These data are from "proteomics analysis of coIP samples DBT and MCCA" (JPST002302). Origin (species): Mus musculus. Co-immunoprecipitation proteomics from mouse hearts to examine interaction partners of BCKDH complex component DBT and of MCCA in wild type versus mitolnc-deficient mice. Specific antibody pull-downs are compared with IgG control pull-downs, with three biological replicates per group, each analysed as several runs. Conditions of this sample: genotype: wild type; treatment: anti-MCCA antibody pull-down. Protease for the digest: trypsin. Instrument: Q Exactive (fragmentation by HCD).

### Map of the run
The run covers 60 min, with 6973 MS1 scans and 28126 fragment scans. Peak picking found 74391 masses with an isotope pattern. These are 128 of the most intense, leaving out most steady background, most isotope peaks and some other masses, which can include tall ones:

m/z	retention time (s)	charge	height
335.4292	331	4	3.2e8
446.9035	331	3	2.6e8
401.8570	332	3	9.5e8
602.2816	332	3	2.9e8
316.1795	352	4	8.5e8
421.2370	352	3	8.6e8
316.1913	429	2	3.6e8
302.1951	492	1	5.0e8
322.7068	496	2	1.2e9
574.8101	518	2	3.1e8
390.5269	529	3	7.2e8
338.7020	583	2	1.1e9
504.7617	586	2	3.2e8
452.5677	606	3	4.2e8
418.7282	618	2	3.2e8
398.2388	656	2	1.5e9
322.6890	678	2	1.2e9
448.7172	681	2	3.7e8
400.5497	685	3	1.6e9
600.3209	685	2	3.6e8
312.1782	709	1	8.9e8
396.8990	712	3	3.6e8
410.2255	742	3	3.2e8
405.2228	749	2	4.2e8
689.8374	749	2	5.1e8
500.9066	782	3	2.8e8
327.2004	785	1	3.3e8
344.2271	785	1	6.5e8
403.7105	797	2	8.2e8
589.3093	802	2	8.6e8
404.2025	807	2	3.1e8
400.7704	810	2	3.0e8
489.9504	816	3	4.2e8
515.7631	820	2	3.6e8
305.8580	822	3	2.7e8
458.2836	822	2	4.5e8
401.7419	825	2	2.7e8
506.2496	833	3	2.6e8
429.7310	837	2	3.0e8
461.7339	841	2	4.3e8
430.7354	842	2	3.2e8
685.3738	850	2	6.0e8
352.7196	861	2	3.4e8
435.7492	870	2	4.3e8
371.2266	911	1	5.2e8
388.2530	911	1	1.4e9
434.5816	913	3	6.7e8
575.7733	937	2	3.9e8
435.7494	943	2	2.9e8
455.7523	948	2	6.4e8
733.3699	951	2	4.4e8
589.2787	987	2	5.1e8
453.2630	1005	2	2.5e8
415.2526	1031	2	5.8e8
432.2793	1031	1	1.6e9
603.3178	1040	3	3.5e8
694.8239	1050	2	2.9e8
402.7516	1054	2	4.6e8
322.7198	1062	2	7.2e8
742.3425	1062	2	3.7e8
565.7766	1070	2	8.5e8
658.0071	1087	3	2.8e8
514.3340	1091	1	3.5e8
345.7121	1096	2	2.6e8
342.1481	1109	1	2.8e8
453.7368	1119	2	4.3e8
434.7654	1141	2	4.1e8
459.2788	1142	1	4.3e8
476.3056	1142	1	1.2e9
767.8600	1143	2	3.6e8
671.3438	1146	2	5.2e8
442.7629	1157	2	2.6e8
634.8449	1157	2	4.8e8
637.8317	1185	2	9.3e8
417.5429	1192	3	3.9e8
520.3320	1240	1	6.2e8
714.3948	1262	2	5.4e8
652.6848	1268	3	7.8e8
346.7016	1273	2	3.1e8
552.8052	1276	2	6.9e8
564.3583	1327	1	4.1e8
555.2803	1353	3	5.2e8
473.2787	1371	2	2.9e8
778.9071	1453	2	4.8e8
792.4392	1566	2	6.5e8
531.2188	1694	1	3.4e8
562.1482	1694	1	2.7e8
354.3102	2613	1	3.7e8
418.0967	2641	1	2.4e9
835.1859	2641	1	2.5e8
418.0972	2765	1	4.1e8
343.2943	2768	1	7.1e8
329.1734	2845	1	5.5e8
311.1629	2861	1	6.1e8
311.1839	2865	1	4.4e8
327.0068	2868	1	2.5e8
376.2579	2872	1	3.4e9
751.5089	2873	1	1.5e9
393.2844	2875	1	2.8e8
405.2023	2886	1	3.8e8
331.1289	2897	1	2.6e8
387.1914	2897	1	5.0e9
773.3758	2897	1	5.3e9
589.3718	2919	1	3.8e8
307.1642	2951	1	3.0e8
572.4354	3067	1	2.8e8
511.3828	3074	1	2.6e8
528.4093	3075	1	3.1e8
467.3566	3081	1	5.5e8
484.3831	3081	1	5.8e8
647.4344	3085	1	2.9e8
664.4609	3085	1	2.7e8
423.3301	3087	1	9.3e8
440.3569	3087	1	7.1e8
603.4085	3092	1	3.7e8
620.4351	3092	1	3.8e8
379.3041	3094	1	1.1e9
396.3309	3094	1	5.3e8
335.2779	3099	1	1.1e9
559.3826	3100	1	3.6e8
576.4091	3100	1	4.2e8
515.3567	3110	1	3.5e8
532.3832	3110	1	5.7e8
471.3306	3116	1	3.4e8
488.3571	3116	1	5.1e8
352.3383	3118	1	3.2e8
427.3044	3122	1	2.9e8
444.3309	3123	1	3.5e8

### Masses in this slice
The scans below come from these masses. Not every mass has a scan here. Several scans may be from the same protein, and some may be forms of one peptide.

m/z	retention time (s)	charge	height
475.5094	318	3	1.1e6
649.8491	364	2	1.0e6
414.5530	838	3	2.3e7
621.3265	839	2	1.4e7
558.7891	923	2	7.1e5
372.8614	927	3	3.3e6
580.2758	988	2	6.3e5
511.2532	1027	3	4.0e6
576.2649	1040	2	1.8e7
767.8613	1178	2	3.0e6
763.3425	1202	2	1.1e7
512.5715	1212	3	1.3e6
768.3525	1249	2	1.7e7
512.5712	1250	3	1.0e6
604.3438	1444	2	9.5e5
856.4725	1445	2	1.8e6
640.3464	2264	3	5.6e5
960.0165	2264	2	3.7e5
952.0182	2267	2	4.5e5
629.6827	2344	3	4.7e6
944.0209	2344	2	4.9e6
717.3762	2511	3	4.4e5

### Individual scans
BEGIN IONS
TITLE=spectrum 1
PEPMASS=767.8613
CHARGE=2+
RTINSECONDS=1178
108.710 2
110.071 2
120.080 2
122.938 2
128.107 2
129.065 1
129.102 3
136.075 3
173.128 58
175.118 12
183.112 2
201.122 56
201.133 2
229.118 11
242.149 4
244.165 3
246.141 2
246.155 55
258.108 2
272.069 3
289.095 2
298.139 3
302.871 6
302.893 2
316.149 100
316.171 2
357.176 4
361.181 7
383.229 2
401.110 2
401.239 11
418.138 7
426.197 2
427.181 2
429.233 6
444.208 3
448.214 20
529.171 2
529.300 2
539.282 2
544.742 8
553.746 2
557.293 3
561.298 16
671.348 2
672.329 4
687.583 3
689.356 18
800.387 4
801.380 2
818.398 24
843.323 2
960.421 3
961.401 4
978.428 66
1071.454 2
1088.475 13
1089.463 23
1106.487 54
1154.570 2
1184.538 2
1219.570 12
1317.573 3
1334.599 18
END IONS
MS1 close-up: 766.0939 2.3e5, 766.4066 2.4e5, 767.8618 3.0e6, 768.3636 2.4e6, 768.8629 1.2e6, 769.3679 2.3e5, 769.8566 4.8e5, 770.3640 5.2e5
Peak assignments: 175.118 [y1+ +R], 246.155 [y2+ +A], 361.181 [y3+ +D], 448.214 [y4+ +S], 561.298 [y5+ +L], 689.356 [y6+ +Q], 818.398 [y7+ +E], 978.428 [y8+ +C[Carbamidomethyl]], 1106.487 [y9+ +Q], 553.746 [y9++], 1219.570 [y10+ +I], 1334.599 [y11+ +D], 201.122 [b2+ +SL], 316.149 [b3+ +D], 429.233 [b4+ +I], 557.293 [b5+ +Q], 671.348 [y6-H2O+], 672.329 [y6-NH3+], 800.387 [y7-H2O+], 960.421 [y8-H2O+], 961.401 [y8-NH3+], 1088.475 [y9-H2O+], 1089.463 [y9-NH3+], 544.742 [y9-H2O++], 1317.573 [y11-NH3+], 183.112 [b2-H2O+], 298.139 [b3-H2O+], 539.282 [b5-H2O+], 173.128 [a2+], 401.239 [a4+], 529.300 [a5+], 229.118 [int. LD], 242.149 [int. IQ], 258.108 [int. EQ], 289.095 [int. QC[Carbamidomethyl]], 357.176 [int. DIQ], 418.138 [int. QC[Carbamidomethyl]E], 444.208 [int. QLSD]
Ranking:
1) SLDIQC[Carbamidomethyl]EQLSDAR: confident

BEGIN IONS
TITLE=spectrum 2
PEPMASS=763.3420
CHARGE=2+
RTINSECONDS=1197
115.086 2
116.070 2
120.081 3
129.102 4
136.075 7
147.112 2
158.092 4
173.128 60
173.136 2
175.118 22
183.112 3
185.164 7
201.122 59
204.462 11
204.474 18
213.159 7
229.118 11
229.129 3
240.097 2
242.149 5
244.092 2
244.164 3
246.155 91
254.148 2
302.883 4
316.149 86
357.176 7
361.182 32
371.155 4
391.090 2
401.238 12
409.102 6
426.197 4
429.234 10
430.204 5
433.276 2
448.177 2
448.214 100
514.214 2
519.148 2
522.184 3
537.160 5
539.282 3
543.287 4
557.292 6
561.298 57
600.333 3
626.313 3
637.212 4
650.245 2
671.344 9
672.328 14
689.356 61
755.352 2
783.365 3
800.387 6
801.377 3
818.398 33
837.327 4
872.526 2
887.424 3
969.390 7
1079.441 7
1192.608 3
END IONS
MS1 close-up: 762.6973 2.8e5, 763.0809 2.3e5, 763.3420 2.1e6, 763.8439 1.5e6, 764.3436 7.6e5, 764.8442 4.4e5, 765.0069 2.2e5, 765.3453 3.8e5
Against scan 1, this peptide measures about 9.04 Da lighter. Recurring here: that scan's b5+, y1+, y2+, y3+, y4+, y5+, y6+ and y7+. Moved by the same mass: scan 1's y8+ to 969.390.
Peak assignments: 175.118 [y1+ +R], 246.155 [y2+ +A], 361.182 [y3+ +D], 448.214 [y4+ +S], 561.298 [y5+ +L], 689.356 [y6+ +Q], 818.398 [y7+ +E], 969.390 [y8+ +C[Trioxidation]], 201.122 [b2+ +SL], 316.149 [b3+ +D], 429.234 [b4+ +I], 557.292 [b5+ +Q], 837.327 [b7+ +C[Trioxidation]E], 158.092 [y1-NH3+], 229.129 [y2-NH3+], 430.204 [y4-H2O+], 543.287 [y5-H2O+], 671.344 [y6-H2O+], 672.328 [y6-NH3+], 800.387 [y7-H2O+], 801.377 [y7-NH3+], 1079.441 [y9-H2O+], 183.112 [b2-H2O+], 539.282 [b5-H2O+], 173.128 [a2+], 401.238 [a4+], 229.118 [int. LD], 242.149 [int. IQ], 357.176 [int. DIQ], 391.090 [int. QC[Trioxidation]E-H2O], 409.102 [int. QC[Trioxidation]E], 522.184 [int. IQC[Trioxidation]E], 537.160 [int. QC[Trioxidation]EQ]
Ranking:
1) SLDIQC[Trioxidation]EQLSDAR: fairly confident

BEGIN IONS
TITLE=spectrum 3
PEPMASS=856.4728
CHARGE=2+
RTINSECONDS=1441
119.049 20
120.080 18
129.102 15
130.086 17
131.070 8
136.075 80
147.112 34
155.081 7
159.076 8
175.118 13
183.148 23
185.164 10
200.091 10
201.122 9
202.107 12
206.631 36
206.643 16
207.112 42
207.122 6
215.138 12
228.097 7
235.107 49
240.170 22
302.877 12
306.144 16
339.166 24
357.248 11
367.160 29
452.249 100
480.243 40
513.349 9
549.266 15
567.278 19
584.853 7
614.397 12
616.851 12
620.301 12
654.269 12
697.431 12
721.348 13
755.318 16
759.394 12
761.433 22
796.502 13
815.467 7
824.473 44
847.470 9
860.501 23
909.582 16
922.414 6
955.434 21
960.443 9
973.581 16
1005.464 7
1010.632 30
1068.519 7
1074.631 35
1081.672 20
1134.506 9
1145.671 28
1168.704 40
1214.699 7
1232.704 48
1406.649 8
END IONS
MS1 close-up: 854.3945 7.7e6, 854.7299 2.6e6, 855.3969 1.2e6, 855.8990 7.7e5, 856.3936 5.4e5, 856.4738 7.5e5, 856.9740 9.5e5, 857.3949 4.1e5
Peak assignments: 147.112 [y1+ +K], 357.248 [y3+ +PI], 513.349 [y4+ +R], 614.397 [y5+ +T], 761.433 [y6+ +M[Oxidation]], 860.501 [y7+ +V], 973.581 [y8+ +L], 1074.631 [y9+ +T], 1145.671 [y10+ +A], 1232.704 [y11+ +S], 616.851 [y11++], 367.160 [b4+], 480.243 [b5+ +I], 567.278 [b6+ +S], 129.102 [y1-H2O+], 130.086 [y1-NH3+], 697.431 [y6-CH4SO+], 796.502 [y7-CH4SO+], 909.582 [y8-CH4SO+], 1010.632 [y9-CH4SO+], 1081.672 [y10-CH4SO+], 1168.704 [y11-CH4SO+], 1214.699 [y11-H2O+], 584.853 [y11-CH4SO++], 549.266 [b6-H2O+], 620.301 [b7-H2O+], 721.348 [b8-H2O+], 339.166 [a4+], 452.249 [a5+], 824.473 [p-CH4SO++], 847.470 [p-H2O++]
Ranking:
1) [Gln->pyro-Glu]-QTGPISATLVM[Oxidation]TRPIK: confident

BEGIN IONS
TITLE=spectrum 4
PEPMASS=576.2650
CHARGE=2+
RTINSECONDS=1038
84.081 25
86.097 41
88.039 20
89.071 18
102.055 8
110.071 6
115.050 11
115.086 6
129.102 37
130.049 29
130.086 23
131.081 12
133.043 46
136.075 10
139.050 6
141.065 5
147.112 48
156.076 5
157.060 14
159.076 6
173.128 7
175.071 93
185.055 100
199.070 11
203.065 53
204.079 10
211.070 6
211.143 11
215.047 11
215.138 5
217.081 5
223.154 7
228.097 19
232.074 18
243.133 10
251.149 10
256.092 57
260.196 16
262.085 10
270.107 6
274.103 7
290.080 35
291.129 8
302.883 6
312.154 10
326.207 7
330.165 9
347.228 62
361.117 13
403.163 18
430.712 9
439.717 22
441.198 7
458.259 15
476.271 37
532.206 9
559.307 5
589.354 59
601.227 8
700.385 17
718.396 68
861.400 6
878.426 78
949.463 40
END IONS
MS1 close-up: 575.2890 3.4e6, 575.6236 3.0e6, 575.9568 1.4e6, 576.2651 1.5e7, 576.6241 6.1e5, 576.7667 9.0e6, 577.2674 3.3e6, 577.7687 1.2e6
Peak assignments: 147.112 [y1+ +K], 260.196 [y2+ +L], 347.228 [y3+ +S], 476.271 [y4+ +E], 589.354 [y5+ +L], 718.396 [y6+ +Q[Deamidated]], 878.426 [y7+ +C[Carbamidomethyl]], 439.717 [y7++], 949.463 [y8+ +A], 203.065 [b2+ +DS], 274.103 [b3+ +A], 129.102 [y1-H2O+], 130.086 [y1-NH3+], 458.259 [y4-H2O+], 700.385 [y6-H2O+], 861.400 [y7-NH3+], 430.712 [y7-H2O++], 185.055 [b2-H2O+], 256.092 [b3-H2O+], 88.039 [a1+], 175.071 [a2+], 131.081 [int. SA-CO], 141.065 [int. SA-H2O], 159.076 [int. SA], 199.070 [int. ES-H2O], 204.079 [int. AC[Carbamidomethyl]-CO], 215.138 [int. Q[Deamidated]L-CO], 217.081 [int. ES], 232.074 [int. AC[Carbamidomethyl]], 243.133 [int. Q[Deamidated]L], 262.085 [int. C[Carbamidomethyl]Q[Deamidated]-CO], 290.080 [int. C[Carbamidomethyl]Q[Deamidated]], 312.154 [int. LES-H2O], 330.165 [int. LES], 361.117 [int. AC[Carbamidomethyl]Q[Deamidated]], 403.163 [int. C[Carbamidomethyl]Q[Deamidated]L], 532.206 [int. C[Carbamidomethyl]Q[Deamidated]LE], 84.081 [immonium K-NH3], 86.097 [immonium L/I], 102.055 [immonium E], 133.043 [immonium C(cam)]
Ranking:
1) DSAC[Carbamidomethyl]Q[Deamidated]LESLK: confident

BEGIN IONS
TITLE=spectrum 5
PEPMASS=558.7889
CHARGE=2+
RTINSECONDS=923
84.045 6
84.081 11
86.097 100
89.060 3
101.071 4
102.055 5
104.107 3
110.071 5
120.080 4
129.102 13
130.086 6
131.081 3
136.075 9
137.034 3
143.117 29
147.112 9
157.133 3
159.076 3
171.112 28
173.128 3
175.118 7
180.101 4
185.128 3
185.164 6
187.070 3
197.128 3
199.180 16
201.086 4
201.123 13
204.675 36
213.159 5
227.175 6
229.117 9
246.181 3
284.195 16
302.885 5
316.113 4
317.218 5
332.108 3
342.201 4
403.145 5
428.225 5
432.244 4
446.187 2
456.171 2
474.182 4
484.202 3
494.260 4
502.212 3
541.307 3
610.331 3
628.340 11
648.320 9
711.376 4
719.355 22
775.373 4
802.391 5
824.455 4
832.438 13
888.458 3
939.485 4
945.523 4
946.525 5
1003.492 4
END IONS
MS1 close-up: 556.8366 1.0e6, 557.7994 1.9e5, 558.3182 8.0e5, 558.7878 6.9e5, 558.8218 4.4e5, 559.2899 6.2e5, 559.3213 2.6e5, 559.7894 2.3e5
Peak assignments: 147.112 [y1+ +K], 428.225 [y4+ +SGH], 541.307 [y5+ +I], 628.340 [y6+ +S], 775.373 [y7+ +M[Oxidation]], 888.458 [y8+ +L], 1003.492 [y9+ +D], 229.117 [b2+ +ID], 342.201 [b3+ +L], 129.102 [y1-H2O+], 130.086 [y1-NH3+], 610.331 [y6-H2O+], 711.376 [y7-CH4SO+], 824.455 [y8-CH4SO+], 939.485 [y9-CH4SO+], 201.123 [a2+], 84.081 [immonium K-NH3], 86.097 [immonium L/I], 110.071 [immonium H]
Ranking:
1) IDLM[Oxidation]SISGHK: confident

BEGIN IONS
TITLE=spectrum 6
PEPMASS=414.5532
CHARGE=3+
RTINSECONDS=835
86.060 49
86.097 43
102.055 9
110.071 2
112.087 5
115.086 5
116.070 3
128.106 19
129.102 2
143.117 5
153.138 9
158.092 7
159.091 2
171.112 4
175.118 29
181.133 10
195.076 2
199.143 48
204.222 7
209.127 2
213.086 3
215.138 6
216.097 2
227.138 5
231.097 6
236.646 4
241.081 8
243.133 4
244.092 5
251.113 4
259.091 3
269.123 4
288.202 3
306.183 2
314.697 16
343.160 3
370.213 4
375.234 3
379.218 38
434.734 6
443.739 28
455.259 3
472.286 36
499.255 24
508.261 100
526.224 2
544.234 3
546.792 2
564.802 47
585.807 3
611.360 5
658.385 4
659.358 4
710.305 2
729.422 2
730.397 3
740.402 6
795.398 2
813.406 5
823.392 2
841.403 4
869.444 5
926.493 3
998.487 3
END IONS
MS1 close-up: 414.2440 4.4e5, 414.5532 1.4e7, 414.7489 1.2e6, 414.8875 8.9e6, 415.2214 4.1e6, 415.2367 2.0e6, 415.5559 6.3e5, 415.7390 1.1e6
Peak assignments: 175.118 [y1+ +R], 288.202 [y2+ +L], 375.234 [y3+ +S], 472.286 [y4+ +P], 236.646 [y4++], 314.697 [y5++ +R], 379.218 [y6++ +E], 443.739 [y7++ +E], 508.261 [y8++ +E], 564.802 [y9++ +L], 227.138 [b2+ +[Acetyl]-AL], 158.092 [y1-NH3+], 455.259 [y4-NH3+], 611.360 [y5-NH3+], 306.183 [y5-NH3++], 740.402 [y6-NH3+], 370.213 [y6-H2O++], 869.444 [y7-NH3+], 434.734 [y7-H2O++], 998.487 [y8-NH3+], 499.255 [y8-H2O++], 209.127 [b2-H2O+], 86.060 [a1+], 199.143 [a2+], 215.138 [int. LE-CO], 231.097 [int. EE-CO], 241.081 [int. EE-H2O], 243.133 [int. LE], 259.091 [int. EE], 544.234 [int. EEER], 86.097 [immonium L/I], 102.055 [immonium E], 112.087 [immonium R-NH3]
Ranking:
1) [Acetyl]-ALEEERPSLR: fairly confident

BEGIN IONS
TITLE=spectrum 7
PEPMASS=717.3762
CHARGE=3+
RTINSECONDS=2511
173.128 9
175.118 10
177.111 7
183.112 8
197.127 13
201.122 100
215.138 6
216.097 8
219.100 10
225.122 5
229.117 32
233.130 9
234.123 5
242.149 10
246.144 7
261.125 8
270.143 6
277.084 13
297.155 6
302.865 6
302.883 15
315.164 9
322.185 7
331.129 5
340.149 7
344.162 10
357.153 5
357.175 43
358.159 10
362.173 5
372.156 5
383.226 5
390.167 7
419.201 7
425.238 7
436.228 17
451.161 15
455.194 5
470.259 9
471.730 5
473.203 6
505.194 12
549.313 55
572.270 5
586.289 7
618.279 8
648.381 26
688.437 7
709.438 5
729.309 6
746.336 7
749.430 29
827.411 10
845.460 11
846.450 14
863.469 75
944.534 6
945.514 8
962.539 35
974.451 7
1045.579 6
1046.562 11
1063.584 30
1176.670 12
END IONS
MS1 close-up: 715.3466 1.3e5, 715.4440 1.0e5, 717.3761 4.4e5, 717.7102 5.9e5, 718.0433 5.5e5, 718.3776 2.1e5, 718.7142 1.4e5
Peak assignments: 175.118 [y1+ +R], 322.185 [y2+ +F], 436.228 [y3+ +N], 549.313 [y4+ +I], 648.381 [y5+ +V], 749.430 [y6+ +T], 863.469 [y7+ +N], 962.539 [y8+ +V], 1063.584 [y9+ +T], 1176.670 [y10+ +I], 229.117 [b2+ +DI], 357.175 [b3+ +Q], 470.259 [b4+ +L], 827.411 [b7+ +DLE], 974.451 [b8+ +M[Oxidation]], 419.201 [y3-NH3+], 845.460 [y7-H2O+], 846.450 [y7-NH3+], 944.534 [y8-H2O+], 945.514 [y8-NH3+], 1045.579 [y9-H2O+], 1046.562 [y9-NH3+], 340.149 [b3-NH3+], 201.122 [a2+], 197.127 [int. IT-H2O], 215.138 [int. IT], 216.097 [int. NT], 233.130 [int. M[Oxidation]I-CO], 242.149 [int. IQ], 261.125 [int. M[Oxidation]I], 277.084 [int. EM[Oxidation]], 297.155 [int. TVN-H2O], 315.164 [int. TVN], 344.162 [int. M[Oxidation]IT-H2O], 358.159 [int. DLE], 362.173 [int. M[Oxidation]IT], 372.156 [int. LEM[Oxidation]-H2O], 390.167 [int. LEM[Oxidation]], 505.194 [int. DLEM[Oxidation]]
Ranking:
1) DIQLDLEM[Oxidation]ITVNTVINFR: confident

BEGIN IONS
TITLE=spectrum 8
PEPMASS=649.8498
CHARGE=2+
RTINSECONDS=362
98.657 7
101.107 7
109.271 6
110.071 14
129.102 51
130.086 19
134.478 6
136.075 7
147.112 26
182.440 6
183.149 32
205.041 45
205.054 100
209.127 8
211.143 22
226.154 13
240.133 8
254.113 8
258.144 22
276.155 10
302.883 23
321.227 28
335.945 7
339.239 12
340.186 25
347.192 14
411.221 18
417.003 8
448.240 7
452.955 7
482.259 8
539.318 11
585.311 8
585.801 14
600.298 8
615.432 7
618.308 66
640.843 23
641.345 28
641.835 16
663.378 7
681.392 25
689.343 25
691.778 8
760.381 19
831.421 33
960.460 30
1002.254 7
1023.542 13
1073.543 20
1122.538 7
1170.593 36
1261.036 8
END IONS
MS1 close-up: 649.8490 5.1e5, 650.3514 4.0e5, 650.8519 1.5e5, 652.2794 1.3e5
Peak assignments: 147.112 [y1+ +K], 276.155 [y2+ +E], 347.192 [y3+ +A], 448.240 [y4+ +T], 618.308 [y6+ +P[Oxidation]G], 689.343 [y7+ +A], 760.381 [y8+ +A], 831.421 [y9+ +A], 960.460 [y10+ +E], 1073.543 [y11+ +L], 1170.593 [y12+ +P], 585.801 [y12++], 226.154 [b2+ +KP], 339.239 [b3+ +L], 539.318 [b5+ +EA], 681.392 [b7+ +AA], 1023.542 [b11+], 129.102 [y1-H2O+], 130.086 [y1-NH3+], 258.144 [y2-H2O+], 600.298 [y6-H2O+], 209.127 [b2-NH3+], 321.227 [b3-H2O+], 663.378 [b7-H2O+], 101.107 [a1+], 640.843 [p-H2O++], 183.149 [int. PL-CO], 211.143 [int. PL], 340.186 [int. PLE], 411.221 [int. PLEA], 482.259 [int. PLEAA], 641.345 [p-H2O++ 13C]
Ranking:
1) KPLEAAAP[Oxidation]GTAEK: leaning

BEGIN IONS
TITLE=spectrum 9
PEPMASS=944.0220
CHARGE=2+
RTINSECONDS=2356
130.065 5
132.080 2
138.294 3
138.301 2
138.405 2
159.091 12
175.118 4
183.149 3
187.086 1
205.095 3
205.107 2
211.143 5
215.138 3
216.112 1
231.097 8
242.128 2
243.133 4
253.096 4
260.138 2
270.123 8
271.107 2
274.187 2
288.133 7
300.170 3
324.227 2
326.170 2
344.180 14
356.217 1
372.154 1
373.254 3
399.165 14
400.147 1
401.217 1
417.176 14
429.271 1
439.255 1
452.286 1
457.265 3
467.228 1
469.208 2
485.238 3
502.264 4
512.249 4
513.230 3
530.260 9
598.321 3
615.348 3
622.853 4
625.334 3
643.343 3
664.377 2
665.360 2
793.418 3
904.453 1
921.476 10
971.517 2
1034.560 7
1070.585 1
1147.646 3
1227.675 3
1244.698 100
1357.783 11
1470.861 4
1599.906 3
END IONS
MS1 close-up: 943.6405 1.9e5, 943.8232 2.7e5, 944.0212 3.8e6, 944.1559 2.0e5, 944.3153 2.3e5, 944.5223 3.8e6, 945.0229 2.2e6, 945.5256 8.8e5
Peak assignments: 175.118 [y1+ +R], 274.187 [y2+ +V], 373.254 [y3+ +V], 665.360 [y5+ +YE], 793.418 [y6+ +Q], 921.476 [y7+ +Q], 1034.560 [y8+ +I], 1147.646 [y9+ +L], 1244.698 [y10+ +P], 622.853 [y10++], 1357.783 [y11+ +L], 1470.861 [y12+ +L], 1599.906 [y13+ +E], 288.133 [b2+ +WT], 417.176 [b3+ +E], 530.260 [b4+ +L], 643.343 [b5+ +L], 904.453 [y7-NH3+], 1227.675 [y10-NH3+], 270.123 [b2-H2O+], 399.165 [b3-H2O+], 512.249 [b4-H2O+], 625.334 [b5-H2O+], 260.138 [a2+], 502.264 [a4+], 615.348 [a5+], 183.149 [int. LP-CO], 211.143 [int. LP], 215.138 [int. EL-CO], 231.097 [int. TE], 243.133 [int. EL], 324.227 [int. LLP], 326.170 [int. TEL-H2O], 344.180 [int. TEL], 356.217 [int. ELL], 452.286 [int. PLIQ], 457.265 [int. TELL], 159.091 [immonium W]
Ranking:
1) WTELLPLIQQYEVVR: confident

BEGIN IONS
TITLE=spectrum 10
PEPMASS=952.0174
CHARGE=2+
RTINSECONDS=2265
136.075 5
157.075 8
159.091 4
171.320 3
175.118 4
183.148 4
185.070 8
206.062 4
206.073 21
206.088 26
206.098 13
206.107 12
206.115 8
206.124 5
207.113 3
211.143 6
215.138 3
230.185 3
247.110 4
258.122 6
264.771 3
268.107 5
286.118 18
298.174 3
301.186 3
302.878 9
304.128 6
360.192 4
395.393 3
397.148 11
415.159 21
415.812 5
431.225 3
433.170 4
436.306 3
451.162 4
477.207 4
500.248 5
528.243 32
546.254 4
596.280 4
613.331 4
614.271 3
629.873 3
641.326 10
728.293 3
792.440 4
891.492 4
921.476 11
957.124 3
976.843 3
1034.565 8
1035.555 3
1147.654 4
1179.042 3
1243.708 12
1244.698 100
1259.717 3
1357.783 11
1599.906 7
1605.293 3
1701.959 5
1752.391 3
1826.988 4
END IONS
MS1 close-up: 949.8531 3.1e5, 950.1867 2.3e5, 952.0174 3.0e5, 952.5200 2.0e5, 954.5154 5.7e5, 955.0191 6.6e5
Against scan 9, this peptide measures about 15.99 Da heavier. Shared peaks include scan 9's y1+, y7+, y8+, y9+, y10+, y11+ and y13+. Shifted by that mass: scan 9's b2+ to 304.128, b3+ to 433.170, b4+ to 546.254.
Peak assignments: 175.118 [y1+ +R], 921.476 [y7+], 1034.565 [y8+ +I], 1147.654 [y9+ +L], 1244.698 [y10+ +P], 1357.783 [y11+ +L], 1599.906 [y13+ +EL], 304.128 [b2+ +W[Oxidation]T], 433.170 [b3+ +E], 546.254 [b4+ +L], 286.118 [b2-H2O+], 415.159 [b3-H2O+], 528.243 [b4-H2O+], 641.326 [b5-H2O+], 183.148 [int. LP-CO], 211.143 [int. LP], 136.075 [immonium Y], 159.091 [immonium W]
Ranking:
1) W[Oxidation]TELLPLIQQYEVVR: leaning

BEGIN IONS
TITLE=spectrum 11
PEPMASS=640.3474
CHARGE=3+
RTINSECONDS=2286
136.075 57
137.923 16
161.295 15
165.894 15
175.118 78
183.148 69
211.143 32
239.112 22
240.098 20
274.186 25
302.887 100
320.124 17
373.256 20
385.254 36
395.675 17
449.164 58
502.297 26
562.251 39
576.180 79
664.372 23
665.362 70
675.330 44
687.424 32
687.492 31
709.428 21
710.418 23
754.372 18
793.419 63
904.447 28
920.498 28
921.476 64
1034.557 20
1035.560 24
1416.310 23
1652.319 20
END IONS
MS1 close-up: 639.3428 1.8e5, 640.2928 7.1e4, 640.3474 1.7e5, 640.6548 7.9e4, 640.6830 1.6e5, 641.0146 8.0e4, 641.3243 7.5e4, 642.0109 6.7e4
Against scan 9, this peptide measures about 31.99 Da heavier. The peaks in common include scan 9's y1+, y2+, y3+, y5+, y6+, y7+ and y8+. Moved by the same mass: that scan's b2+ to 320.124, b3+ to 449.164, b4+ to 562.251, b5+ to 675.330.
Peak assignments: 175.118 [y1+ +R], 274.186 [y2+ +V], 373.256 [y3+ +V], 502.297 [y4+ +E], 665.362 [y5+ +Y], 793.419 [y6+ +Q], 921.476 [y7+ +Q], 1034.557 [y8+ +I], 320.124 [b2+ +W[Dioxidation]T], 449.164 [b3+ +E], 562.251 [b4+ +L], 675.330 [b5+ +L], 904.447 [y7-NH3+], 754.372 [b6-H2O+], 183.148 [int. LP-CO], 211.143 [int. LP], 136.075 [immonium Y], 1035.560 [y8+ 13C]
Ranking:
1) W[Dioxidation]TELLPLIQQYEVVR: fairly confident

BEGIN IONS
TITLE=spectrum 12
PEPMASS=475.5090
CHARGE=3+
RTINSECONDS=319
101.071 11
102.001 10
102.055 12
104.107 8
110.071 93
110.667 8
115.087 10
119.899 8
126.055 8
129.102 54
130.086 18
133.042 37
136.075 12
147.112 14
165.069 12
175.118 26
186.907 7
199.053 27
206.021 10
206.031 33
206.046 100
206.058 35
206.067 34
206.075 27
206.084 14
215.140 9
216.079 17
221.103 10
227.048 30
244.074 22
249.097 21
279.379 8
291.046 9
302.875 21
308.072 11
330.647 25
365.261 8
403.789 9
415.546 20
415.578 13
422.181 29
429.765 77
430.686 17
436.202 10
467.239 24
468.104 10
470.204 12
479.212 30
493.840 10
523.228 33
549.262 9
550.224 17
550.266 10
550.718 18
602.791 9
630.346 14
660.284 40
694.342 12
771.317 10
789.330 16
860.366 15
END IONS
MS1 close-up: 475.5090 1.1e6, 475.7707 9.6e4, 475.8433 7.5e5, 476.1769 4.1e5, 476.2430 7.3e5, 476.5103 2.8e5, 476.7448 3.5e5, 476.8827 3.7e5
Peak assignments: 175.118 [y1+ +R], 422.181 [y3+ +SC[Carbamidomethyl]], 523.228 [y4+ +T], 660.284 [y5+ +H], 330.647 [y5++], 789.330 [y6+ +E], 860.366 [y7+ +A], 430.686 [y7++], 479.212 [y8++ +P], 308.072 [b2+ +C[Carbamidomethyl]M[Oxidation]], 468.104 [b3+ +C[Carbamidomethyl]], 771.317 [y6-H2O+], 470.204 [y8-H2O++], 550.224 [y9-H2O++], 550.718 [y9-NH3++], 244.074 [b2-CH4SO+], 133.042 [a1+], 102.055 [immonium E], 110.071 [immonium H]
Ranking:
1) C[Carbamidomethyl]M[Oxidation]C[Carbamidomethyl]PAEHTSC[Carbamidomethyl]R: confident

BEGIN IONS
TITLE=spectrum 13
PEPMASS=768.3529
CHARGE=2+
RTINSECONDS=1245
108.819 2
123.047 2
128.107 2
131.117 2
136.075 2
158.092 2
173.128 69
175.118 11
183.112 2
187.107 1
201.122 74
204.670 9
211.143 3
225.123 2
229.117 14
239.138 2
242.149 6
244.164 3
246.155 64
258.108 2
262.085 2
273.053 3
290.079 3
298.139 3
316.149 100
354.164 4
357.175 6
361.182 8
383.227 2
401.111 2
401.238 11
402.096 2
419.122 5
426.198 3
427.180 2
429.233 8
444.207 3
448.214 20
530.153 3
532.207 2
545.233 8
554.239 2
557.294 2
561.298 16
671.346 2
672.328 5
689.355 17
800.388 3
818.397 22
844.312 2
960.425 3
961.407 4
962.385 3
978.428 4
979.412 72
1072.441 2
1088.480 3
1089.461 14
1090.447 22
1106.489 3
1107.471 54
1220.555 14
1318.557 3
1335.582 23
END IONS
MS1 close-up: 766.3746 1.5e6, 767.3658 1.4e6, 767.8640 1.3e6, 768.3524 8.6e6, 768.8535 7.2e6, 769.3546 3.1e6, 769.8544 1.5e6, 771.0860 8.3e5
Relative to scan 1, the neutral mass is about 0.98 Da heavier. Recurring here: that scan's y1+, y2+, y3+, y4+, y5+, y6+, y7+ and y8+. Shifted by that mass, divided by the ion's charge: scan 1's y9+ to 1107.471, y9++ to 554.239, y10+ to 1220.555, y11+ to 1335.582.
Peak assignments: 175.118 [y1+ +R], 246.155 [y2+ +A], 361.182 [y3+ +D], 448.214 [y4+ +S], 561.298 [y5+ +L], 689.355 [y6+ +Q], 818.397 [y7+ +E], 978.428 [y8+ +C[Carbamidomethyl]], 1107.471 [y9+ +Q[Deamidated]], 554.239 [y9++], 1220.555 [y10+ +I], 1335.582 [y11+ +D], 201.122 [b2+ +SL], 316.149 [b3+ +D], 429.233 [b4+ +I], 1088.480 [b9+], 158.092 [y1-NH3+], 671.346 [y6-H2O+], 672.328 [y6-NH3+], 800.388 [y7-H2O+], 960.425 [y8-H2O+], 961.407 [y8-NH3+], 1089.461 [y9-H2O+], 1090.447 [y9-NH3+], 545.233 [y9-H2O++], 1318.557 [y11-NH3+], 183.112 [b2-H2O+], 298.139 [b3-H2O+], 173.128 [a2+], 401.238 [a4+], 229.117 [int. LD], 242.149 [int. QL], 258.108 [int. EQ], 262.085 [int. Q[Deamidated]C[Carbamidomethyl]-CO], 290.079 [int. Q[Deamidated]C[Carbamidomethyl]], 401.111 [int. Q[Deamidated]C[Carbamidomethyl]E-H2O], 419.122 [int. Q[Deamidated]C[Carbamidomethyl]E], 444.207 [int. QLSD], 532.207 [int. IQ[Deamidated]C[Carbamidomethyl]E]
Ranking:
1) SLDIQ[Deamidated]C[Carbamidomethyl]EQLSDAR: confident

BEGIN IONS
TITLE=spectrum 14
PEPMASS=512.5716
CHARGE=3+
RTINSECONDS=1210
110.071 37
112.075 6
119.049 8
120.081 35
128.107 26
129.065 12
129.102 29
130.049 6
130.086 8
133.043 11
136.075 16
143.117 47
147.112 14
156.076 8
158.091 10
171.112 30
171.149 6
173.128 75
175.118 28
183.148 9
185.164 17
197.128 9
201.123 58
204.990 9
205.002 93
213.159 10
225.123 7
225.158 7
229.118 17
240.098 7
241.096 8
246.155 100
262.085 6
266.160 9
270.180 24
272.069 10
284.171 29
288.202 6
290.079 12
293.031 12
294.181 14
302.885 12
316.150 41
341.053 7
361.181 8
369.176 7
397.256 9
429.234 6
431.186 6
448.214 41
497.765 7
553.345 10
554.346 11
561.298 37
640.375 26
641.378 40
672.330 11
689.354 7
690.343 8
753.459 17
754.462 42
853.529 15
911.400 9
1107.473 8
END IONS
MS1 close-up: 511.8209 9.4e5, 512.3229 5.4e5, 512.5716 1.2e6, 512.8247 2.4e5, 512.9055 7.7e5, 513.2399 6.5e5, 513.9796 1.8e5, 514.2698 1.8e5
Same neutral mass as scan 13, at another charge. Shared peaks include that scan's b4+, y1+, y2+, y3+, y4+, y5+, y6+ and y9+.
Peak assignments: 175.118 [y1+ +R], 246.155 [y2+ +A], 361.181 [y3+ +D], 448.214 [y4+ +S], 561.298 [y5+ +L], 689.354 [y6+ +Q], 1107.473 [y9+ +Q[Deamidated]C[Carbamidomethyl]E], 201.123 [b2+ +SL], 316.150 [b3+ +D], 429.234 [b4+ +I], 158.091 [y1-NH3+], 431.186 [y4-NH3+], 672.330 [y6-NH3+], 173.128 [a2+], 133.043 [immonium C(cam)]
Ranking:
1) SLDIQ[Deamidated]C[Carbamidomethyl]EQLSDAR: leaning
2) SLDIQC[Carbamidomethyl]EQ[Deamidated]LSDAR: doubtful
The peaks do not settle the modification site.

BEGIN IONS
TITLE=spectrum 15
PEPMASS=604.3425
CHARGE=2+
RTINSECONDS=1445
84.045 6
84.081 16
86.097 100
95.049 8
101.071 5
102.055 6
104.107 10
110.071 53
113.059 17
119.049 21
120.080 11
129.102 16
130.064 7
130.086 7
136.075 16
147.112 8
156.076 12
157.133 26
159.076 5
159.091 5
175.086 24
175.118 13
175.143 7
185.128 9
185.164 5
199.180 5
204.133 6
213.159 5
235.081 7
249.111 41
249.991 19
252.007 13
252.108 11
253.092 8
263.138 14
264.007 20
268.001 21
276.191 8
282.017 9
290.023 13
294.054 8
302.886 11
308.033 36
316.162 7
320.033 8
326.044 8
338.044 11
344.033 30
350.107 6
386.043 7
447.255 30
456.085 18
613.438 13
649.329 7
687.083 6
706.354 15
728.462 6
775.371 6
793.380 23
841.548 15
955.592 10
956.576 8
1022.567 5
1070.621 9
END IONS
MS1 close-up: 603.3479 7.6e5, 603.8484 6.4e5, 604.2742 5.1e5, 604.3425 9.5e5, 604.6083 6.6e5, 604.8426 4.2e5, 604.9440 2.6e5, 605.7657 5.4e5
Peak assignments: 175.118 [y1+ +R], 613.438 [y5+], 728.462 [y6+ +D], 841.548 [y7+ +L], 956.576 [y8+ +N[Deamidated]], 1070.621 [y9+ +N], 252.108 [b2+ +HN], 235.081 [b2-NH3+], 350.107 [b3-NH3+], 86.097 [immonium L/I], 110.071 [immonium H]
Ranking:
1) HNN[Deamidated]LDLVIIR: tentative
2) HN[Deamidated]NLDLVIIR: tentative
The peaks do not settle the modification site.

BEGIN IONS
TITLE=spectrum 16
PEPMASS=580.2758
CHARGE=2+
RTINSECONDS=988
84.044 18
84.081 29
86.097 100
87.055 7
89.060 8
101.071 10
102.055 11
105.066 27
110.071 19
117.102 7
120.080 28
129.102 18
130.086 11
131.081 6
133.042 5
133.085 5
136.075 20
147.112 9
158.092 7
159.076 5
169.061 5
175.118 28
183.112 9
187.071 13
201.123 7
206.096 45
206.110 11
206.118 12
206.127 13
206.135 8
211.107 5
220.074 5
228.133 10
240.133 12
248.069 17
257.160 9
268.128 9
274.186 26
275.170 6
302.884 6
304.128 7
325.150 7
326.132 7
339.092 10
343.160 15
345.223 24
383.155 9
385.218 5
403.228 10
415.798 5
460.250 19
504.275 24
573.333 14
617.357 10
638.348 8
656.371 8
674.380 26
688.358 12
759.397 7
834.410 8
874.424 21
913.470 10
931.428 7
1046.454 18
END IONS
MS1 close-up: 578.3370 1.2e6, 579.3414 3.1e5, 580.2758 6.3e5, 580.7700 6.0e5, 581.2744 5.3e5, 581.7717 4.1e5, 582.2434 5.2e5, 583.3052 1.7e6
Peak assignments: 175.118 [y1+ +R], 274.186 [y2+ +V], 403.228 [y3+ +E], 504.275 [y4+ +T], 617.357 [y5+ +L], 674.380 [y6+ +G], 834.410 [y7+ +C[Carbamidomethyl]], 1046.454 [y9+ +D[Dehydrated]D], 211.107 [b2+ +LD[Dehydrated]], 326.132 [b3+ +D], 158.092 [y1-NH3+], 257.160 [y2-NH3+], 385.218 [y3-H2O+], 656.371 [y6-H2O+], 931.428 [y8-H2O+], 183.112 [a2+], 84.044 [immonium E-H2O], 86.097 [immonium L/I], 102.055 [immonium E], 133.042 [immonium C(cam)]
Ranking:
1) LD[Dehydrated]DC[Carbamidomethyl]GLTEVR: tentative
2) LDD[Dehydrated]C[Carbamidomethyl]GLTEVR: tentative
The peaks do not settle the modification site.

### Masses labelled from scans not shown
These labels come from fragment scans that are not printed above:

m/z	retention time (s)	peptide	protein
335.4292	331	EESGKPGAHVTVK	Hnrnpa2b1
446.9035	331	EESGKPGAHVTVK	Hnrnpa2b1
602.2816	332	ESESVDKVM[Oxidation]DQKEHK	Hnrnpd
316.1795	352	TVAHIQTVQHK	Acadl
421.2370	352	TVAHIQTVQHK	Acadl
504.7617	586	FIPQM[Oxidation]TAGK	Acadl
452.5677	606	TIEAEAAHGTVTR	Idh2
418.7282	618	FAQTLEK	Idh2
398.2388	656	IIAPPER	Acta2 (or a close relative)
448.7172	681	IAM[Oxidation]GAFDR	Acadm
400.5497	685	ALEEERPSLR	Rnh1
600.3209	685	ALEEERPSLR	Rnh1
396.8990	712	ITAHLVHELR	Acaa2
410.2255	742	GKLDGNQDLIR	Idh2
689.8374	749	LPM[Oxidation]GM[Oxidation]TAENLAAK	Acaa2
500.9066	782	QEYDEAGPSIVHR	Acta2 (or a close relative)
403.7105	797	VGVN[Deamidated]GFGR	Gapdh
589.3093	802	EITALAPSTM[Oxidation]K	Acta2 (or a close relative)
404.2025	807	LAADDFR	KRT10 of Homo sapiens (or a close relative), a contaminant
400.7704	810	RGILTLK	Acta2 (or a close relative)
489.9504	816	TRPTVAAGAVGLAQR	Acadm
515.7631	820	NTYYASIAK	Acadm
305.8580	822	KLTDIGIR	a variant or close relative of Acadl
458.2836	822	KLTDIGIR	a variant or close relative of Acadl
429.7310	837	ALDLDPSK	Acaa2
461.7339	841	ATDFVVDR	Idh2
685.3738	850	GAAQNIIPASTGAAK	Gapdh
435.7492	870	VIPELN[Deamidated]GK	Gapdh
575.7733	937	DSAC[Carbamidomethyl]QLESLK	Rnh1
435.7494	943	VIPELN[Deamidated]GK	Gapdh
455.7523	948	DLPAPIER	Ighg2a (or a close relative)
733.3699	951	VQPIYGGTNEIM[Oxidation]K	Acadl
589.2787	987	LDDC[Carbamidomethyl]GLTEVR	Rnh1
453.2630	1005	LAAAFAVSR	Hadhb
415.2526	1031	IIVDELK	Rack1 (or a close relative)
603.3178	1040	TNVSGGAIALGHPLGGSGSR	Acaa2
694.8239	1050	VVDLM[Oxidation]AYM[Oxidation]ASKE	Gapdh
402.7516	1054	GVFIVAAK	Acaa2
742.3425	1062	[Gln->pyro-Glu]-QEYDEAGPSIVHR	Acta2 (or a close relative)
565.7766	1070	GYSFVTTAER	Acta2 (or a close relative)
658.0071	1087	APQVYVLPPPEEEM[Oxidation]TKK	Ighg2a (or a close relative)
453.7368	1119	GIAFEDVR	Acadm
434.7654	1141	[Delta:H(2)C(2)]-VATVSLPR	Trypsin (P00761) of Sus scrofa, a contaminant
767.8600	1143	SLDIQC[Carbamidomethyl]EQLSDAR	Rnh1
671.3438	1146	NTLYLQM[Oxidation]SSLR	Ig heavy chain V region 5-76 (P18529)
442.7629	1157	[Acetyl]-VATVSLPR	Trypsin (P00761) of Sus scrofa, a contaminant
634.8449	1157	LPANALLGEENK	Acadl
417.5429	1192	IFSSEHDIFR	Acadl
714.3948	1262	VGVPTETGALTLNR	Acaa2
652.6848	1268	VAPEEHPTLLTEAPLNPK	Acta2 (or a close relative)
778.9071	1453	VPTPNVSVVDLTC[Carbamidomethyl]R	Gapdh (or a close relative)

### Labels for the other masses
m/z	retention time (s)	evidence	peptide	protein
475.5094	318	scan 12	C[Carbamidomethyl]M[Oxidation]C[Carbamidomethyl]PAEHTSC[Carbamidomethyl]R	Fbln5
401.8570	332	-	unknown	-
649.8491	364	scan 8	KPLEAAAP[Oxidation]GTAEK (uncertain)	Serpinh1, if the peptide is right
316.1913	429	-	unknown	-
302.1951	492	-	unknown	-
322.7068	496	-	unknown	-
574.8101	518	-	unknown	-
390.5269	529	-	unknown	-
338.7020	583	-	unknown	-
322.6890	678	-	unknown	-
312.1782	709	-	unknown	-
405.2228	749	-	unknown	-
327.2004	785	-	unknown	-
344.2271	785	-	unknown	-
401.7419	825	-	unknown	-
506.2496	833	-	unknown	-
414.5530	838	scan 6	[Acetyl]-ALEEERPSLR	Rnh1
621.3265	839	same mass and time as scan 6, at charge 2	[Acetyl]-ALEEERPSLR	Rnh1
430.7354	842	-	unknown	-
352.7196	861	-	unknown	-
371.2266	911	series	likely an ethoxylated polymer, one of a series 44.026 Da apart in neutral mass	-
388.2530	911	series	likely an ethoxylated polymer, one of a series 44.026 Da apart in neutral mass	-
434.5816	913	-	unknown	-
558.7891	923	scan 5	IDLM[Oxidation]SISGHK	Nfs1
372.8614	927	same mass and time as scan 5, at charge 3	IDLM[Oxidation]SISGHK	Nfs1
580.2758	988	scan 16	LD[Dehydrated]DC[Carbamidomethyl]GLTEVR (site uncertain)	Rnh1
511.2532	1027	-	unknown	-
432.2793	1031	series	likely an ethoxylated polymer, one of a series 44.026 Da apart in neutral mass	-
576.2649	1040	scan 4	DSAC[Carbamidomethyl]Q[Deamidated]LESLK	Rnh1
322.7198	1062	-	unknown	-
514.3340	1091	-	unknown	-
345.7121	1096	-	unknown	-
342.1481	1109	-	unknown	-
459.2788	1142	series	likely an ethoxylated polymer, one of a series 44.026 Da apart in neutral mass	-
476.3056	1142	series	likely an ethoxylated polymer, one of a series 44.026 Da apart in neutral mass	-
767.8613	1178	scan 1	SLDIQC[Carbamidomethyl]EQLSDAR	Rnh1
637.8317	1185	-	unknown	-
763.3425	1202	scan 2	SLDIQC[Trioxidation]EQLSDAR	Rnh1
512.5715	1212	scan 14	SLDIQ[Deamidated]C[Carbamidomethyl]EQLSDAR (site uncertain)	Rnh1
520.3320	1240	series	likely an ethoxylated polymer, one of a series 44.026 Da apart in neutral mass	-
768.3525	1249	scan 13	SLDIQ[Deamidated]C[Carbamidomethyl]EQLSDAR	Rnh1
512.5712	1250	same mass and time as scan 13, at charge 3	SLDIQ[Deamidated]C[Carbamidomethyl]EQLSDAR	Rnh1
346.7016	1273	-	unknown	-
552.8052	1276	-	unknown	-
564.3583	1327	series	likely an ethoxylated polymer, one of a series 44.026 Da apart in neutral mass	-
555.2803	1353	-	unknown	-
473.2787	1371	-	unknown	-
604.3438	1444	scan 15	HNN[Deamidated]LDLVIIR (site uncertain)	Idh3b
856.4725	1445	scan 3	[Gln->pyro-Glu]-QTGPISATLVM[Oxidation]TRPIK	Fbln5
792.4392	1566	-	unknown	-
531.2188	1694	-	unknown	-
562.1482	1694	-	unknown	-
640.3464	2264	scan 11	W[Dioxidation]TELLPLIQQYEVVR	Rnh1
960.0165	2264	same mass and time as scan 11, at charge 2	W[Dioxidation]TELLPLIQQYEVVR	Rnh1
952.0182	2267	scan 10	W[Oxidation]TELLPLIQQYEVVR (uncertain)	Rnh1, if the peptide is right
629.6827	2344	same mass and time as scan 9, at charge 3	WTELLPLIQQYEVVR	Rnh1
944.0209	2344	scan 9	WTELLPLIQQYEVVR	Rnh1
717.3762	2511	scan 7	DIQLDLEM[Oxidation]ITVNTVINFR	Fbln5
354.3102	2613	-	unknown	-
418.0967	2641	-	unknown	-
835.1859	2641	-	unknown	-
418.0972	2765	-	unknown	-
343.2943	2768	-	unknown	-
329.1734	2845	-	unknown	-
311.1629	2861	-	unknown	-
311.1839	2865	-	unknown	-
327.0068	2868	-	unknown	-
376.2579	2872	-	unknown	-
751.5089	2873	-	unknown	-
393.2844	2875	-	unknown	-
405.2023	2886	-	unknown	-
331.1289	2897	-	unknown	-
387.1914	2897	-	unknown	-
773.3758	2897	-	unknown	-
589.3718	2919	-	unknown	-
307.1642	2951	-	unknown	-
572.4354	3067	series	likely an ethoxylated polymer, one of a series 44.026 Da apart in neutral mass	-
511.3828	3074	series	likely an ethoxylated polymer, one of a series 44.026 Da apart in neutral mass	-
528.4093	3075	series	likely an ethoxylated polymer, one of a series 44.026 Da apart in neutral mass	-
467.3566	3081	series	likely an ethoxylated polymer, one of a series 44.026 Da apart in neutral mass	-
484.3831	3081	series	likely an ethoxylated polymer, one of a series 44.026 Da apart in neutral mass	-
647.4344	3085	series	likely an ethoxylated polymer, one of a series 44.026 Da apart in neutral mass	-
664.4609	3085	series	likely an ethoxylated polymer, one of a series 44.026 Da apart in neutral mass	-
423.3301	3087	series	likely an ethoxylated polymer, one of a series 44.026 Da apart in neutral mass	-
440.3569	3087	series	likely an ethoxylated polymer, one of a series 44.026 Da apart in neutral mass	-
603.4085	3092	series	likely an ethoxylated polymer, one of a series 44.026 Da apart in neutral mass	-
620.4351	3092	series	likely an ethoxylated polymer, one of a series 44.026 Da apart in neutral mass	-
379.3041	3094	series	likely an ethoxylated polymer, one of a series 44.026 Da apart in neutral mass	-
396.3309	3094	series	likely an ethoxylated polymer, one of a series 44.026 Da apart in neutral mass	-
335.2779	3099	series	likely an ethoxylated polymer, one of a series 44.026 Da apart in neutral mass	-
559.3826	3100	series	likely an ethoxylated polymer, one of a series 44.026 Da apart in neutral mass	-
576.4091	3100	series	likely an ethoxylated polymer, one of a series 44.026 Da apart in neutral mass	-
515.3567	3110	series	likely an ethoxylated polymer, one of a series 44.026 Da apart in neutral mass	-
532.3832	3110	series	likely an ethoxylated polymer, one of a series 44.026 Da apart in neutral mass	-
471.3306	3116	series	likely an ethoxylated polymer, one of a series 44.026 Da apart in neutral mass	-
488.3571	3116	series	likely an ethoxylated polymer, one of a series 44.026 Da apart in neutral mass	-
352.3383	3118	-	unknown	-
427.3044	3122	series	likely an ethoxylated polymer, one of a series 44.026 Da apart in neutral mass	-
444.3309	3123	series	likely an ethoxylated polymer, one of a series 44.026 Da apart in neutral mass	-

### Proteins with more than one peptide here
- Scans 1, 2, 4, 6, 9, 11, 13, 14 and 16: 5 peptides of Ribonuclease inhibitor (Rnh1, Q91VI7). These scans cover residues 2-39, 191-200 and 444-453 of its 456 residues. Scan 10 may belong here too.
- Scans 3, 7 and 12: 3 peptides of Fibulin-5 (Fbln5, Q9WVH9). These scans cover residues 332-342, 396-411 and 415-432 of its 448 residues.